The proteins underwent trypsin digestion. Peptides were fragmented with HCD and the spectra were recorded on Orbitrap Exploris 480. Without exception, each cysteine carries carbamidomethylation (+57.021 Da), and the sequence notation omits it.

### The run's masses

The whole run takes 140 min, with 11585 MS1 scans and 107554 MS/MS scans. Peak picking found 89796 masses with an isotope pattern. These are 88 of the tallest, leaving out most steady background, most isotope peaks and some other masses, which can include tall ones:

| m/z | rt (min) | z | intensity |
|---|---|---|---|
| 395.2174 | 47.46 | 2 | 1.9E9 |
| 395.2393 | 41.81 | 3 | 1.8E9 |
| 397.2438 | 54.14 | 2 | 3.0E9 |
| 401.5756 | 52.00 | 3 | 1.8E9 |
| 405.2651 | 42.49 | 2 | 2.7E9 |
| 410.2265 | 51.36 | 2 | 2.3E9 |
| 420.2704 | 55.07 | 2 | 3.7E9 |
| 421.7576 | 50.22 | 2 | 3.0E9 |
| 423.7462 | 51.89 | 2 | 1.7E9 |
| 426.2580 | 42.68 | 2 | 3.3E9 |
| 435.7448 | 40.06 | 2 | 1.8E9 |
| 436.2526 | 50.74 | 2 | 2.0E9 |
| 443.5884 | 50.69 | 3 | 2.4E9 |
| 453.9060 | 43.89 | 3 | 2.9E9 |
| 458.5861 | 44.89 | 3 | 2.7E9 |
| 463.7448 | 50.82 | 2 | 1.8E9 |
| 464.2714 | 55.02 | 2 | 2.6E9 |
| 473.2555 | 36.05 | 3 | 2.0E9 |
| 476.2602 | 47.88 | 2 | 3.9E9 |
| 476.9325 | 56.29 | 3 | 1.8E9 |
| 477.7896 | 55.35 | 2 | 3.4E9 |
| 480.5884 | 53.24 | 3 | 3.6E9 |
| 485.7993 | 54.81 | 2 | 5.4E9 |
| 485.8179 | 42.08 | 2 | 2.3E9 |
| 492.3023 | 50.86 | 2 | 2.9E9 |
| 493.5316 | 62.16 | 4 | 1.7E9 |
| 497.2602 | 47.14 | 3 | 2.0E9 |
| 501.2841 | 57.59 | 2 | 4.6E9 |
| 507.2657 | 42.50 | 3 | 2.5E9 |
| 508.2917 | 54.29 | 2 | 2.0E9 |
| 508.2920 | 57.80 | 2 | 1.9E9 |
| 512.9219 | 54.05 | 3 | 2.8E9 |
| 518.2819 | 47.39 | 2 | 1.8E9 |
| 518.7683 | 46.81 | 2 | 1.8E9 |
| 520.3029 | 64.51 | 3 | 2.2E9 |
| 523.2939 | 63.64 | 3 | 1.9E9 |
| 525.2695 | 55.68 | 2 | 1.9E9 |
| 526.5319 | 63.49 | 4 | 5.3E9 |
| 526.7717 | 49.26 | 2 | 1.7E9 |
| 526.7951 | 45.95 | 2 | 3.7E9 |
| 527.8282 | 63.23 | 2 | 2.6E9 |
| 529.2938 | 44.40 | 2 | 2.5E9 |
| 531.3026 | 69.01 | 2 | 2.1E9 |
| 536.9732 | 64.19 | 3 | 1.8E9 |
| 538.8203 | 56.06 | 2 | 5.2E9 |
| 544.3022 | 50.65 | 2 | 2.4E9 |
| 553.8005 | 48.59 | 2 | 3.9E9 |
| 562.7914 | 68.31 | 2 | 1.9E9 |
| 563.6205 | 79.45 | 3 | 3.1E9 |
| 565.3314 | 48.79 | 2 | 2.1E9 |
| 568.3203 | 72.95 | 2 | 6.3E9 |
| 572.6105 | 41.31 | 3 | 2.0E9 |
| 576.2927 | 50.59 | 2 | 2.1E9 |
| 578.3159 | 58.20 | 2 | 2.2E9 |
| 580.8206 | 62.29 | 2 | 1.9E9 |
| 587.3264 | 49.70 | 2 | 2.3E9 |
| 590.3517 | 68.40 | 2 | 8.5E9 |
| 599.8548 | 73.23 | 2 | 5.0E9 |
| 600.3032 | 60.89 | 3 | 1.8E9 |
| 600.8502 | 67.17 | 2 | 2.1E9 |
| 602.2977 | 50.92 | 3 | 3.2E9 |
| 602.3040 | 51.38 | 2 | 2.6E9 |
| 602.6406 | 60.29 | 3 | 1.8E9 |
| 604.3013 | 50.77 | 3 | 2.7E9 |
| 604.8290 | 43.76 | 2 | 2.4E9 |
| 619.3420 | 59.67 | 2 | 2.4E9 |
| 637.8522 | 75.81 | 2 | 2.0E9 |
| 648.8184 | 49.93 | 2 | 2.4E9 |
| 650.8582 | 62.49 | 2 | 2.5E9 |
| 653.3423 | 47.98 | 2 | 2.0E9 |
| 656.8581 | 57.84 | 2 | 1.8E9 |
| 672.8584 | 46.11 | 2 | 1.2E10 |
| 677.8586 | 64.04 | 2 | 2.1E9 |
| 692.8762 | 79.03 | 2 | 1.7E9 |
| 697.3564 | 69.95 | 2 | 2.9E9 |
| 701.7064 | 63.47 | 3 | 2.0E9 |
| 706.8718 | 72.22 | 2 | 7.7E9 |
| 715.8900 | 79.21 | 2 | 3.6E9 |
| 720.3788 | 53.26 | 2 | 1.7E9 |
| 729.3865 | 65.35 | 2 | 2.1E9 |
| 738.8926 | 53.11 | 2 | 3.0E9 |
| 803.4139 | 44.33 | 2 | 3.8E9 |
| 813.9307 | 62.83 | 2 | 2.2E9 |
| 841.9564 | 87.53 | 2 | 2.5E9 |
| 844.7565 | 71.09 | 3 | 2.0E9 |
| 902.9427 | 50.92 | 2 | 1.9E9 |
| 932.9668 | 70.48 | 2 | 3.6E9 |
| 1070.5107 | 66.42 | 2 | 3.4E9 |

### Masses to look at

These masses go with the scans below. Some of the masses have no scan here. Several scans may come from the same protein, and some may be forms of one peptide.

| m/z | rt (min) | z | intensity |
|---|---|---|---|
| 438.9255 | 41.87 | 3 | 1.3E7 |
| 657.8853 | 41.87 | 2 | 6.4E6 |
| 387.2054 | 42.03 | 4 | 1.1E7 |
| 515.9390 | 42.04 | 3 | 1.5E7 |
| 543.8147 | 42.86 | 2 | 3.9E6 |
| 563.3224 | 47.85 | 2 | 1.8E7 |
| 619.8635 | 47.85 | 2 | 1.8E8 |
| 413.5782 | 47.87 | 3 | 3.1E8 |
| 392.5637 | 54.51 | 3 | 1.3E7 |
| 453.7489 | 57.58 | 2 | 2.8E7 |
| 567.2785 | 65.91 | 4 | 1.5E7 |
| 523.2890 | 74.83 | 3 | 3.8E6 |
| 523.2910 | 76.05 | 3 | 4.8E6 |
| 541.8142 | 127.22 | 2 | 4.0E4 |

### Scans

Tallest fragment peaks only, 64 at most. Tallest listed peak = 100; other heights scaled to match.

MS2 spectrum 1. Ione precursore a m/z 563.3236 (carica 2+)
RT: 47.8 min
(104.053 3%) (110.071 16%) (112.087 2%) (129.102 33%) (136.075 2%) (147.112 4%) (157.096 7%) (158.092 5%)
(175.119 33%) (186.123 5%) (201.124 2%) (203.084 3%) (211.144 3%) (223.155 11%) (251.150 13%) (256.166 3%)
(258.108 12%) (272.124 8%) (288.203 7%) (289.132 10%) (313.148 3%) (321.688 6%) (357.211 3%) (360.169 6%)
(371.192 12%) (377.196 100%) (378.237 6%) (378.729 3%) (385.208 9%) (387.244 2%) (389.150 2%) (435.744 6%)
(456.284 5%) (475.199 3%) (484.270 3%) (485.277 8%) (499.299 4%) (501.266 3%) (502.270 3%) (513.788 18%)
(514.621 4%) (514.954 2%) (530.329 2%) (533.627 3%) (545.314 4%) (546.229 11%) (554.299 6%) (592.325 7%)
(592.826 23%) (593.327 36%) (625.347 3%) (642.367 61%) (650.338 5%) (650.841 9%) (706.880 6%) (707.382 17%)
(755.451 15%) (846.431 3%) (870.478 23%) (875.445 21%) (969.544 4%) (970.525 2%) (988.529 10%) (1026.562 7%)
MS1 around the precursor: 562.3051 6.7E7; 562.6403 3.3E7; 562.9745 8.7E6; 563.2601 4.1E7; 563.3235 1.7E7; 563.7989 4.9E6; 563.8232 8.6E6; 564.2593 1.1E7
Likeliest peptide: VGVDLPQNKR - 0.99
From: Small ribosomal subunit protein uS13 (rpsM, A0A139L2R9, Bacteroides intestinalis)
Assignments:
- y1+ +R, 175.119
- y4+ +QNK, 545.314
- y5+ +P, 642.367
- y5++, 321.688
- y6+ +L, 755.451
- y7+ +D, 870.478
- y7++, 435.744
- y8+ +V, 969.544
- y8++, 485.277
- y9+ +G, 1026.562
- y9++, 513.788
- b2+ +VG, 157.096
- b3+ +V, 256.166
- b4+ +D, 371.192
- y1-NH3+, 158.092
- y5-NH3+, 625.347
- a2+, 129.102
- int. GVD, 272.124
- int. GVDL, 385.208
- imm(R-NH3), 112.087

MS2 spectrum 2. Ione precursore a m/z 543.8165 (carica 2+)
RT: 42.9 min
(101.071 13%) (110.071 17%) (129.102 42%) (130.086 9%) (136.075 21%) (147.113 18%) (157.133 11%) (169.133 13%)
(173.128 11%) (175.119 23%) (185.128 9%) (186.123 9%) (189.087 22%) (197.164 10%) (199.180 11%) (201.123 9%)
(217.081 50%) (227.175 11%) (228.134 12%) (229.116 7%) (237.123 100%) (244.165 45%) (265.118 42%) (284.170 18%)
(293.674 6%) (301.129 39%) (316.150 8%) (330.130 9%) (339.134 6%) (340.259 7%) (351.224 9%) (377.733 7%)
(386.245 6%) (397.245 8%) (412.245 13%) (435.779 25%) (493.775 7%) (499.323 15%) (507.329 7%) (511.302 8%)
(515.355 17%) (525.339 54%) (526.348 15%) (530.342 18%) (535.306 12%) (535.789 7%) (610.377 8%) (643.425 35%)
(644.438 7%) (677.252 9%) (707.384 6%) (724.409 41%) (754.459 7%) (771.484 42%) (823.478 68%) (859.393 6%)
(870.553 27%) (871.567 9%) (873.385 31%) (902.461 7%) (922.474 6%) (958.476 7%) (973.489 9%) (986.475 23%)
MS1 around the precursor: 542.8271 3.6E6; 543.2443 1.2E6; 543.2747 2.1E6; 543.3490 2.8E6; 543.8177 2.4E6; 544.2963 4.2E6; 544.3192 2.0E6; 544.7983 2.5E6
Likeliest peptide: SEVQLNIKR - 0.99
From: Small ribosomal subunit protein uS13 (rpsM, A0A139L2R9, Bacteroides intestinalis)
Assignments:
- y1+ +R, 175.119
- y4+ +NIK, 530.342
- y5+ +L, 643.425
- y6+ +Q, 771.484
- y6++, 386.245
- y7+ +V, 870.553
- y7++, 435.779
- b2+ +SE, 217.081
- b3+ +V, 316.150
- y6-NH3+, 754.459
- y6-NH3++, 377.733
- a2+, 189.087
- parent-NH3++, 535.306
- imm(Q), 101.071

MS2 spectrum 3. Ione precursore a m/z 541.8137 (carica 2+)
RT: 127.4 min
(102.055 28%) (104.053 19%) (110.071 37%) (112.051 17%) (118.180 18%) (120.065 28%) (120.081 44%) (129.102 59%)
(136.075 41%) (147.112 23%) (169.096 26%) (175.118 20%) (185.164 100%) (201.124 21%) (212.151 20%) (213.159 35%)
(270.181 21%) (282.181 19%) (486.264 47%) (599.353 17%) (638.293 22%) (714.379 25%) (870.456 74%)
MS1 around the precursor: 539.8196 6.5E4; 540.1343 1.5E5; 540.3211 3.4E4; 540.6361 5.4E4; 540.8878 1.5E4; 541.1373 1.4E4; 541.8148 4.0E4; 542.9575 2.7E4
Likeliest peptide: IVGVDLPQNK - 0.99
From: Small ribosomal subunit protein uS13 (rpsM, A0A139L2R9, Bacteroides intestinalis)
Assignments:
- y1+ +K, 147.112
- y4+ +PQN, 486.264
- y5+ +L, 599.353
- y6+ +D, 714.379
- y8+ +GV, 870.456
- b2+ +IV, 213.159
- b3+ +G, 270.181
- y1-H2O+, 129.102
- a2+, 185.164

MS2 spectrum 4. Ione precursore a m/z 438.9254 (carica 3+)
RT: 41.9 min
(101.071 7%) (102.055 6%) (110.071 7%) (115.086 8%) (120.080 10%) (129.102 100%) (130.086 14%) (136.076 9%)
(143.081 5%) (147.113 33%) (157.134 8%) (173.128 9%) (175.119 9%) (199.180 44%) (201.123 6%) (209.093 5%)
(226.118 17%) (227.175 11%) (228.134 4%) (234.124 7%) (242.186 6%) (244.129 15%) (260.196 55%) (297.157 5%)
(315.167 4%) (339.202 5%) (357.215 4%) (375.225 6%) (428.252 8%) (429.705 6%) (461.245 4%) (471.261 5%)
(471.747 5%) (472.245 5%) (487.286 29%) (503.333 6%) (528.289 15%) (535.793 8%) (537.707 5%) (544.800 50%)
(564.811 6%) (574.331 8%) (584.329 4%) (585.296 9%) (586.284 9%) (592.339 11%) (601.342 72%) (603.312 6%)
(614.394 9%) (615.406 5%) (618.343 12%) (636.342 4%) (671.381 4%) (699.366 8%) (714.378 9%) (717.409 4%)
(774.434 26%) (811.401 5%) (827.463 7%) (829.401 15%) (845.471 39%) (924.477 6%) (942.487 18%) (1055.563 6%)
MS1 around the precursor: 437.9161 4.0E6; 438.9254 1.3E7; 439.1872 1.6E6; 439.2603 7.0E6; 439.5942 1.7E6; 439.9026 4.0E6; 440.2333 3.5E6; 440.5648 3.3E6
Likeliest peptide: ILDKAGVDKDLK - 0.99
From: Small ribosomal subunit protein uS13 (rpsM, A0A139L2R9, Bacteroides intestinalis)
Assignments:
- y1+ +K, 147.113
- y2+ +L, 260.196
- y3+ +D, 375.225
- y5+ +DK, 618.343
- y6+ +V, 717.409
- y7+ +G, 774.434
- y8+ +A, 845.471
- y9++ +K, 487.286
- y10++ +D, 544.800
- y11++ +L, 601.342
- b2+ +IL, 227.175
- b10+, 1055.563
- b10++, 528.289
- y1-H2O+, 129.102
- y1-NH3+, 130.086
- y2-H2O+, 242.186
- y3-H2O+, 357.215
- y8-H2O+, 827.463
- y10-H2O++, 535.793
- y11-H2O++, 592.339
- a2+, 199.180
- int. AGV, 228.134
- int. DK, 244.129
- int. DKA, 315.167
- int. LDKA, 428.252

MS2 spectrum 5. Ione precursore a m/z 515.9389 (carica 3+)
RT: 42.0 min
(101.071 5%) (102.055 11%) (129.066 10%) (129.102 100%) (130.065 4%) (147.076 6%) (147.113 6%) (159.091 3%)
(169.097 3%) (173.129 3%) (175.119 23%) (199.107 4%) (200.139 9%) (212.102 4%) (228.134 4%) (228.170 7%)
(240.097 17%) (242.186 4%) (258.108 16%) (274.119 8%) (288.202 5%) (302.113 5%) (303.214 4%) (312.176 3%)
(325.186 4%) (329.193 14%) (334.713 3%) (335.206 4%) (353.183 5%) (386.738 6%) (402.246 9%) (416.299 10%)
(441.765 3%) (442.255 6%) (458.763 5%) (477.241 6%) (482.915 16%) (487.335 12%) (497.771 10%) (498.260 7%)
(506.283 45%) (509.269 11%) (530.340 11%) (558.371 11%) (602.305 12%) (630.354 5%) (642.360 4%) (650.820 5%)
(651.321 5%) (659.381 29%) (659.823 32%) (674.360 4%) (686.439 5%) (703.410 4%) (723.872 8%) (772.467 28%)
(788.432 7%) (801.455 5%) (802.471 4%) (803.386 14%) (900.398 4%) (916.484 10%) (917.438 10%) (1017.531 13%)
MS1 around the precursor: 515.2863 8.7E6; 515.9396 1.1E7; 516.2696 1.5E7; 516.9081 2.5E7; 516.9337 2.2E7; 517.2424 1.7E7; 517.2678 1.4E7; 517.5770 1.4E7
Likeliest peptide: VKDWTDDQAAKIR - 0.99
From: Small ribosomal subunit protein uS13 (rpsM, A0A139L2R9, Bacteroides intestinalis)
Assignments:
- y1+ +R, 175.119
- y2+ +I, 288.202
- y3+ +K, 416.299
- y4+ +A, 487.335
- y5+ +A, 558.371
- y7+ +DQ, 801.455
- y8+ +D, 916.484
- y9+ +T, 1017.531
- y9++, 509.269
- y10++ +W, 602.305
- y11++ +D, 659.823
- y12++ +K, 723.872
- y12+++, 482.915
- b2+ +VK, 228.170
- y3-NH3++, 200.139
- y6-NH3++, 335.206
- y11-H2O++, 650.820
- b3-H2O+, 325.186
- imm(Q), 101.071
- imm(W), 159.091
- y11-H2O++ iso1, 651.321

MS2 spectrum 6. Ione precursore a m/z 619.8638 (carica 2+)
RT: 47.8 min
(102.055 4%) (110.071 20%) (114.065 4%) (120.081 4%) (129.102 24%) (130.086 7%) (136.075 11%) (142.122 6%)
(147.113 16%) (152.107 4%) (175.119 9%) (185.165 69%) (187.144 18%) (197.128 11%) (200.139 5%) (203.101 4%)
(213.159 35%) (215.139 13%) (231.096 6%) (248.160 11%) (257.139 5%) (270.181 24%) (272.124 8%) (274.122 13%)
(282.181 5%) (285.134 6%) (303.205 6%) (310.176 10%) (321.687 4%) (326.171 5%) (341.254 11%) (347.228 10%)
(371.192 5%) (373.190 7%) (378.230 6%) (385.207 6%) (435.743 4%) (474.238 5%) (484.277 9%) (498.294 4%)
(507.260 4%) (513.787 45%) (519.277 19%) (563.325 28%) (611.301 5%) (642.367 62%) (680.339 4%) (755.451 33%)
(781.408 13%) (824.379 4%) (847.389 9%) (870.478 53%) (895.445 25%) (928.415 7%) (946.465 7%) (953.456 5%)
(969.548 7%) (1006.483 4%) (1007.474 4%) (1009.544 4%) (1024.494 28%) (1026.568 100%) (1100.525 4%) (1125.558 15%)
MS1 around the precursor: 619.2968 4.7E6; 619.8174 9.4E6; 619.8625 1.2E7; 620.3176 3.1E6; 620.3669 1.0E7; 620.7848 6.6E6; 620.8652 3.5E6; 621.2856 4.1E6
Against scan 1, this peptide measures about 113.08 Da heavier. The two peak together, so the shorter may have broken off the longer in the ion source. Shared peaks include that scan's y5+, y5++, y6+, y7+, y7++, y8+, y9+ and y9++. Shifted by that mass: scan 1's b2+ to 270.181 (b3+ here), b4+ to 484.277 (b5+ here).
Likeliest peptide: IVGVDLPQNKR - 0.99
From: Small ribosomal subunit protein uS13 (rpsM, A0A139L2R9, Bacteroides intestinalis)
Assignments:
- y1+ +R, 175.119
- y5+, 642.367
- y5++, 321.687
- y6+ +L, 755.451
- y6++, 378.230
- y7+ +D, 870.478
- y7++, 435.743
- y8+ +V, 969.548
- y9+ +G, 1026.568
- y9++, 513.787
- y10++ +V, 563.325
- b2+ +IV, 213.159
- b3+ +G, 270.181
- b5+ +VD, 484.277
- y9-NH3+, 1009.544
- a2+, 185.165
- int. GVD, 272.124
- int. DLP, 326.171
- int. VGVD, 371.192
- int. GVDL, 385.207

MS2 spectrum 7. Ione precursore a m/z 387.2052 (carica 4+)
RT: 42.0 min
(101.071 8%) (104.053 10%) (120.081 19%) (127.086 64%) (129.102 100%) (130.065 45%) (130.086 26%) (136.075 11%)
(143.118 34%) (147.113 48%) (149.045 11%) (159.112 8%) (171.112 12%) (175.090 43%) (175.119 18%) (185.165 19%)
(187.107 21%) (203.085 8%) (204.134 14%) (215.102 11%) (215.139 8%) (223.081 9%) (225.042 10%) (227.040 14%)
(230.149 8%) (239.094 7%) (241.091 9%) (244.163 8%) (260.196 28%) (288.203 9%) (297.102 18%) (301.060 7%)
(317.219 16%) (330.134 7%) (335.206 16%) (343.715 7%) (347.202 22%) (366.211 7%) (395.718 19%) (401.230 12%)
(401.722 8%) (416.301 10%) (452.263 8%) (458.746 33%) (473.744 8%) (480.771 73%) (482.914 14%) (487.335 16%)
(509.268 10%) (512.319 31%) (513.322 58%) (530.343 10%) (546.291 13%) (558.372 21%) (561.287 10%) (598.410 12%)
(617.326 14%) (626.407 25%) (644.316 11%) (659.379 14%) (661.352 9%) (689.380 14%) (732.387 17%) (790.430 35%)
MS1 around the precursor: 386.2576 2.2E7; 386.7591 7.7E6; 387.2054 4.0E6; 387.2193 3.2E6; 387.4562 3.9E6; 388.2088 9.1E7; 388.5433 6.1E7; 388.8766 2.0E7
The same neutral mass as scan 5, in a different charge state and at about the same time. Shared peaks include that scan's y1+, y2+, y3+, y4+, y5+, y9++ and y12+++.
Likeliest peptide: VKDWTDDQAAKIR - 0.90
From: Small ribosomal subunit protein uS13 (rpsM, A0A139L2R9, Bacteroides intestinalis)
Assignments:
- y1+ +R, 175.119
- y2+ +I, 288.203
- y3+ +K, 416.301
- y4+ +A, 487.335
- y5+ +A, 558.372
- y6++ +Q, 343.715
- y7++ +D, 401.230
- y8++ +D, 458.746
- y9++ +T, 509.268
- y12+++ +KDW, 482.914
- y6-NH3++, 335.206
- imm(Q), 101.071

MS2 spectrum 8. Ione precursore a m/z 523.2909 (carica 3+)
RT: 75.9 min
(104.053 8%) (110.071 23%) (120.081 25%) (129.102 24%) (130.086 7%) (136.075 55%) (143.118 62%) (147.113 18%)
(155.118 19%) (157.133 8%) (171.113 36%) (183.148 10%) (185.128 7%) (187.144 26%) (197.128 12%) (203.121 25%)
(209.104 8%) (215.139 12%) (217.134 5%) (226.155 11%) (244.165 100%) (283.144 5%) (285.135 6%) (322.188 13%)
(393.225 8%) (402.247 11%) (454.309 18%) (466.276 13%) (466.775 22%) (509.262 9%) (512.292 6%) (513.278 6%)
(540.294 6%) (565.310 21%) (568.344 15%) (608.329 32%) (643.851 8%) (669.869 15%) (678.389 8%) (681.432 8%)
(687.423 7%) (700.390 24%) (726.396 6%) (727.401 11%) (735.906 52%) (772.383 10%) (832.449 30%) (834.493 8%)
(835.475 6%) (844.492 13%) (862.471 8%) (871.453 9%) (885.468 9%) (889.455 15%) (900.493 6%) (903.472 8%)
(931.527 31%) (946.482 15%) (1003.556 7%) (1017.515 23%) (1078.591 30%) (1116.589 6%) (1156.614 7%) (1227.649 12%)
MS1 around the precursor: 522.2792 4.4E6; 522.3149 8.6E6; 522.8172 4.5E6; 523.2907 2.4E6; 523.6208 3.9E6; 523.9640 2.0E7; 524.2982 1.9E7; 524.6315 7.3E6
Likeliest peptide: RGEVALTYIYGIGR - 0.90
From: Small ribosomal subunit protein uS13 (rpsM, A0A139L2R9, Bacteroides intestinalis)
Assignments:
- y4+, 402.247
- y5+ +Y, 565.310
- y6+ +I, 678.389
- b5+, 513.278
- b7+ +LT, 727.401
- b9+ +YI, 1003.556
- imm(Y), 136.075
Probably co-isolated: VALAHFSYINPLPK [z=3] - y1+ 147.113, b2+ 171.113, y2+ 244.165, y5+ 568.344, y6+ 681.432, b7+ 726.396, y7+ 844.492, b8+ 889.455, y8+ 931.527, y9+ 1078.591, b10+ 1116.589

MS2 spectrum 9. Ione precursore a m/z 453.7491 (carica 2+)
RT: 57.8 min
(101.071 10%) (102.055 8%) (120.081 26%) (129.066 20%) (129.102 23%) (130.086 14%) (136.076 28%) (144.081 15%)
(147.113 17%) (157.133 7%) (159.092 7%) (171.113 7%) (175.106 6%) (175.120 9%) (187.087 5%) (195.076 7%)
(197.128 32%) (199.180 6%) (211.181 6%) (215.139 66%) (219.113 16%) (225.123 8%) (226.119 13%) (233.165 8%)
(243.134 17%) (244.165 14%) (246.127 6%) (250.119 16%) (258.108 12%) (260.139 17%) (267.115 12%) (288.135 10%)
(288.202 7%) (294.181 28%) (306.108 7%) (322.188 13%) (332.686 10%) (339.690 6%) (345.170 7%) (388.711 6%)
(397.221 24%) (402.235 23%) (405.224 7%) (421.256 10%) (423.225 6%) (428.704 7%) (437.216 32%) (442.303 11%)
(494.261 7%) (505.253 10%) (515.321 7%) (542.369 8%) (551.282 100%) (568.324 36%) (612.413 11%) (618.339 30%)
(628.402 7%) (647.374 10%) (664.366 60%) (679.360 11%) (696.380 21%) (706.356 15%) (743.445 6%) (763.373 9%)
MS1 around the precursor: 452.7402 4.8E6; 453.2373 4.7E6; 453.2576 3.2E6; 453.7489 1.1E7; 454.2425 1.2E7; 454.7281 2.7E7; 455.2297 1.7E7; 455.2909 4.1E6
Likeliest peptide: EIIGAEFK - 0.99
From: Small ribosomal subunit protein uS13 (rpsM, A0A139L2R9, Bacteroides intestinalis)
Assignments:
- y1+ +K, 147.113
- y2+ +F, 294.181
- y3+ +E, 423.225
- y4+ +A, 494.261
- y5+ +G, 551.282
- y6+ +I, 664.366
- y6++, 332.686
- b2+ +EI, 243.134
- y1-H2O+, 129.102
- y1-NH3+, 130.086
- b2-H2O+, 225.123
- a1+, 102.055
- a2+, 215.139
- int. GAE, 258.108
- imm(F), 120.081

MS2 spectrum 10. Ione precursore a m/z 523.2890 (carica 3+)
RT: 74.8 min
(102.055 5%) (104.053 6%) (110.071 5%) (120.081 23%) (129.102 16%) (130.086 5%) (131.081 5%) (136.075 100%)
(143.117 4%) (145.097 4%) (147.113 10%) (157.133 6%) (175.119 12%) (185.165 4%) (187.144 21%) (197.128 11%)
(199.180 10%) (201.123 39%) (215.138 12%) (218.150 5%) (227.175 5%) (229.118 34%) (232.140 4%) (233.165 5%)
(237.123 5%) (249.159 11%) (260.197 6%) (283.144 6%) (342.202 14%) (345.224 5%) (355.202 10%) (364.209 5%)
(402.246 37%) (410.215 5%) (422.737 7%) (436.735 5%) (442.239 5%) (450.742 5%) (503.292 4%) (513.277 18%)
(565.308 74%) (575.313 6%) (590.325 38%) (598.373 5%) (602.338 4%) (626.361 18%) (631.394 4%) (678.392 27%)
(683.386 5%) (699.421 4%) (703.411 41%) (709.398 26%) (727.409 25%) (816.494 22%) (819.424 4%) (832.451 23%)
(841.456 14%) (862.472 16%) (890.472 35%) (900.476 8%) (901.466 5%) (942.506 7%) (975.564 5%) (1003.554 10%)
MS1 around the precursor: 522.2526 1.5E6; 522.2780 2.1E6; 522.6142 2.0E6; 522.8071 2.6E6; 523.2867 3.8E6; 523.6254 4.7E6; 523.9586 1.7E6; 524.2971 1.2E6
The same precursor as scan 8. Shared peaks include scan 8's b5+, b7+, b9+, y4+, y5+ and y6+.
Likeliest peptide: RGEVALTYIYGIGR - 0.99
From: Small ribosomal subunit protein uS13 (rpsM, A0A139L2R9, Bacteroides intestinalis)
Assignments:
- y1+ +R, 175.119
- y2+ +G, 232.140
- y3+ +I, 345.224
- y4+ +G, 402.246
- y5+ +Y, 565.308
- y6+ +I, 678.392
- y7+ +Y, 841.456
- y8+ +T, 942.506
- b4+, 442.239
- b5+ +A, 513.277
- b6+ +L, 626.361
- b7+ +T, 727.409
- b7++, 364.209
- b8+ +Y, 890.472
- b9+ +I, 1003.554
- b7-H2O+, 709.398
- b7-H2O++, 355.202
- b8-H2O++, 436.735
- a8+, 862.472
- a9+, 975.564
- int. LT-CO, 187.144
- int. LT-H2O, 197.128
- int. EV-CO, 201.123
- int. LT, 215.138
- int. EV, 229.118
- imm(E), 102.055
- imm(Y), 136.075

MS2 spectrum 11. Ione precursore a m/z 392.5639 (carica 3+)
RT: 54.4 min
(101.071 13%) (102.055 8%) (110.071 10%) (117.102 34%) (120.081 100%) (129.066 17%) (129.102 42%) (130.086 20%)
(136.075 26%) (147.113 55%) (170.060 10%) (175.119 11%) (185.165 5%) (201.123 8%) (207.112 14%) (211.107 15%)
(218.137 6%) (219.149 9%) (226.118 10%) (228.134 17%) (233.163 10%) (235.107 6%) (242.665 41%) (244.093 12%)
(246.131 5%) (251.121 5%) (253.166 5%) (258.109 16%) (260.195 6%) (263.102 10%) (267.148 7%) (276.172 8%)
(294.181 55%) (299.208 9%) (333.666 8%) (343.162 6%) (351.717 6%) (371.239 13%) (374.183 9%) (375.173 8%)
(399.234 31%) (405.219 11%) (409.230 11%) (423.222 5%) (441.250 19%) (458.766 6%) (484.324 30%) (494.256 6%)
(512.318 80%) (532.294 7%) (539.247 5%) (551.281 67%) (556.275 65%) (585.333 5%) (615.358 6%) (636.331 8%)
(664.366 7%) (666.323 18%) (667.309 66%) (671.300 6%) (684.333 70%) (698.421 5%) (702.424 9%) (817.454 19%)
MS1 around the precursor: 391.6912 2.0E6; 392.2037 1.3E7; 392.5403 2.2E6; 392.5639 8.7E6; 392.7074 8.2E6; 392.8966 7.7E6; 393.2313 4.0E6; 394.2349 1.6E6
Compared with scan 9, the neutral mass is about 269.19 Da heavier. The peaks in common include scan 9's y1+, y2+, y3+, y4+, y5+ and y6+. Moved by the same mass: that scan's b2+ to 512.318 (b4+ here).
Likeliest peptide: IREIIGAEFK - 0.99
From: Small ribosomal subunit protein uS13 (rpsM, A0A139L2R9, Bacteroides intestinalis)
Assignments:
- y1+ +K, 147.113
- y2+ +F, 294.181
- y3+ +E, 423.222
- y4+ +A, 494.256
- y5+ +G, 551.281
- y6+ +I, 664.366
- b3+ +IRE, 399.234
- b4+ +I, 512.318
- y1-H2O+, 129.102
- y1-NH3+, 130.086
- y2-H2O+, 276.172
- b2-NH3+, 253.166
- a3+, 371.239
- a4+, 484.324
- int. GAE, 258.109
- imm(E), 102.055
- imm(F), 120.081

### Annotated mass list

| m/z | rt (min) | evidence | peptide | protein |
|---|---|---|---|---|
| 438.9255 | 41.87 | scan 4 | ILDKAGVDKDLK | rpsM |
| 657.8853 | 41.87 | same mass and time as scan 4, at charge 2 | ILDKAGVDKDLK | rpsM |
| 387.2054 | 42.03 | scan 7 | VKDWTDDQAAKIR | rpsM |
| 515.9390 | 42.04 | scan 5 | VKDWTDDQAAKIR | rpsM |
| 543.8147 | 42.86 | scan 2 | SEVQLNIKR | rpsM |
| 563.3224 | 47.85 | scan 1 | VGVDLPQNKR | rpsM |
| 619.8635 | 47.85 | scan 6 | IVGVDLPQNKR | rpsM |
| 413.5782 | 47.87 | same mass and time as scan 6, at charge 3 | IVGVDLPQNKR | rpsM |
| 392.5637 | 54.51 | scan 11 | IREIIGAEFK | rpsM |
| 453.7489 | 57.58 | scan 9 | EIIGAEFK | rpsM |
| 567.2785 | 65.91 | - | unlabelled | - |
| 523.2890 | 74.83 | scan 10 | RGEVALTYIYGIGR | rpsM |
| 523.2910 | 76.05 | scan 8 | RGEVALTYIYGIGR | rpsM |
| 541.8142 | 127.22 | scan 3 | IVGVDLPQNK | rpsM |

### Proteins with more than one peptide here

- Scans 1, 2, 3, 4, 5, 6, 7, 8, 9, 10 and 11: 9 peptides of Small ribosomal subunit protein uS13 (rpsM, A0A139L2R9, Bacteroides intestinalis). These scans cover residues 5-28, 34-66 and 73-81 of its 126 residues.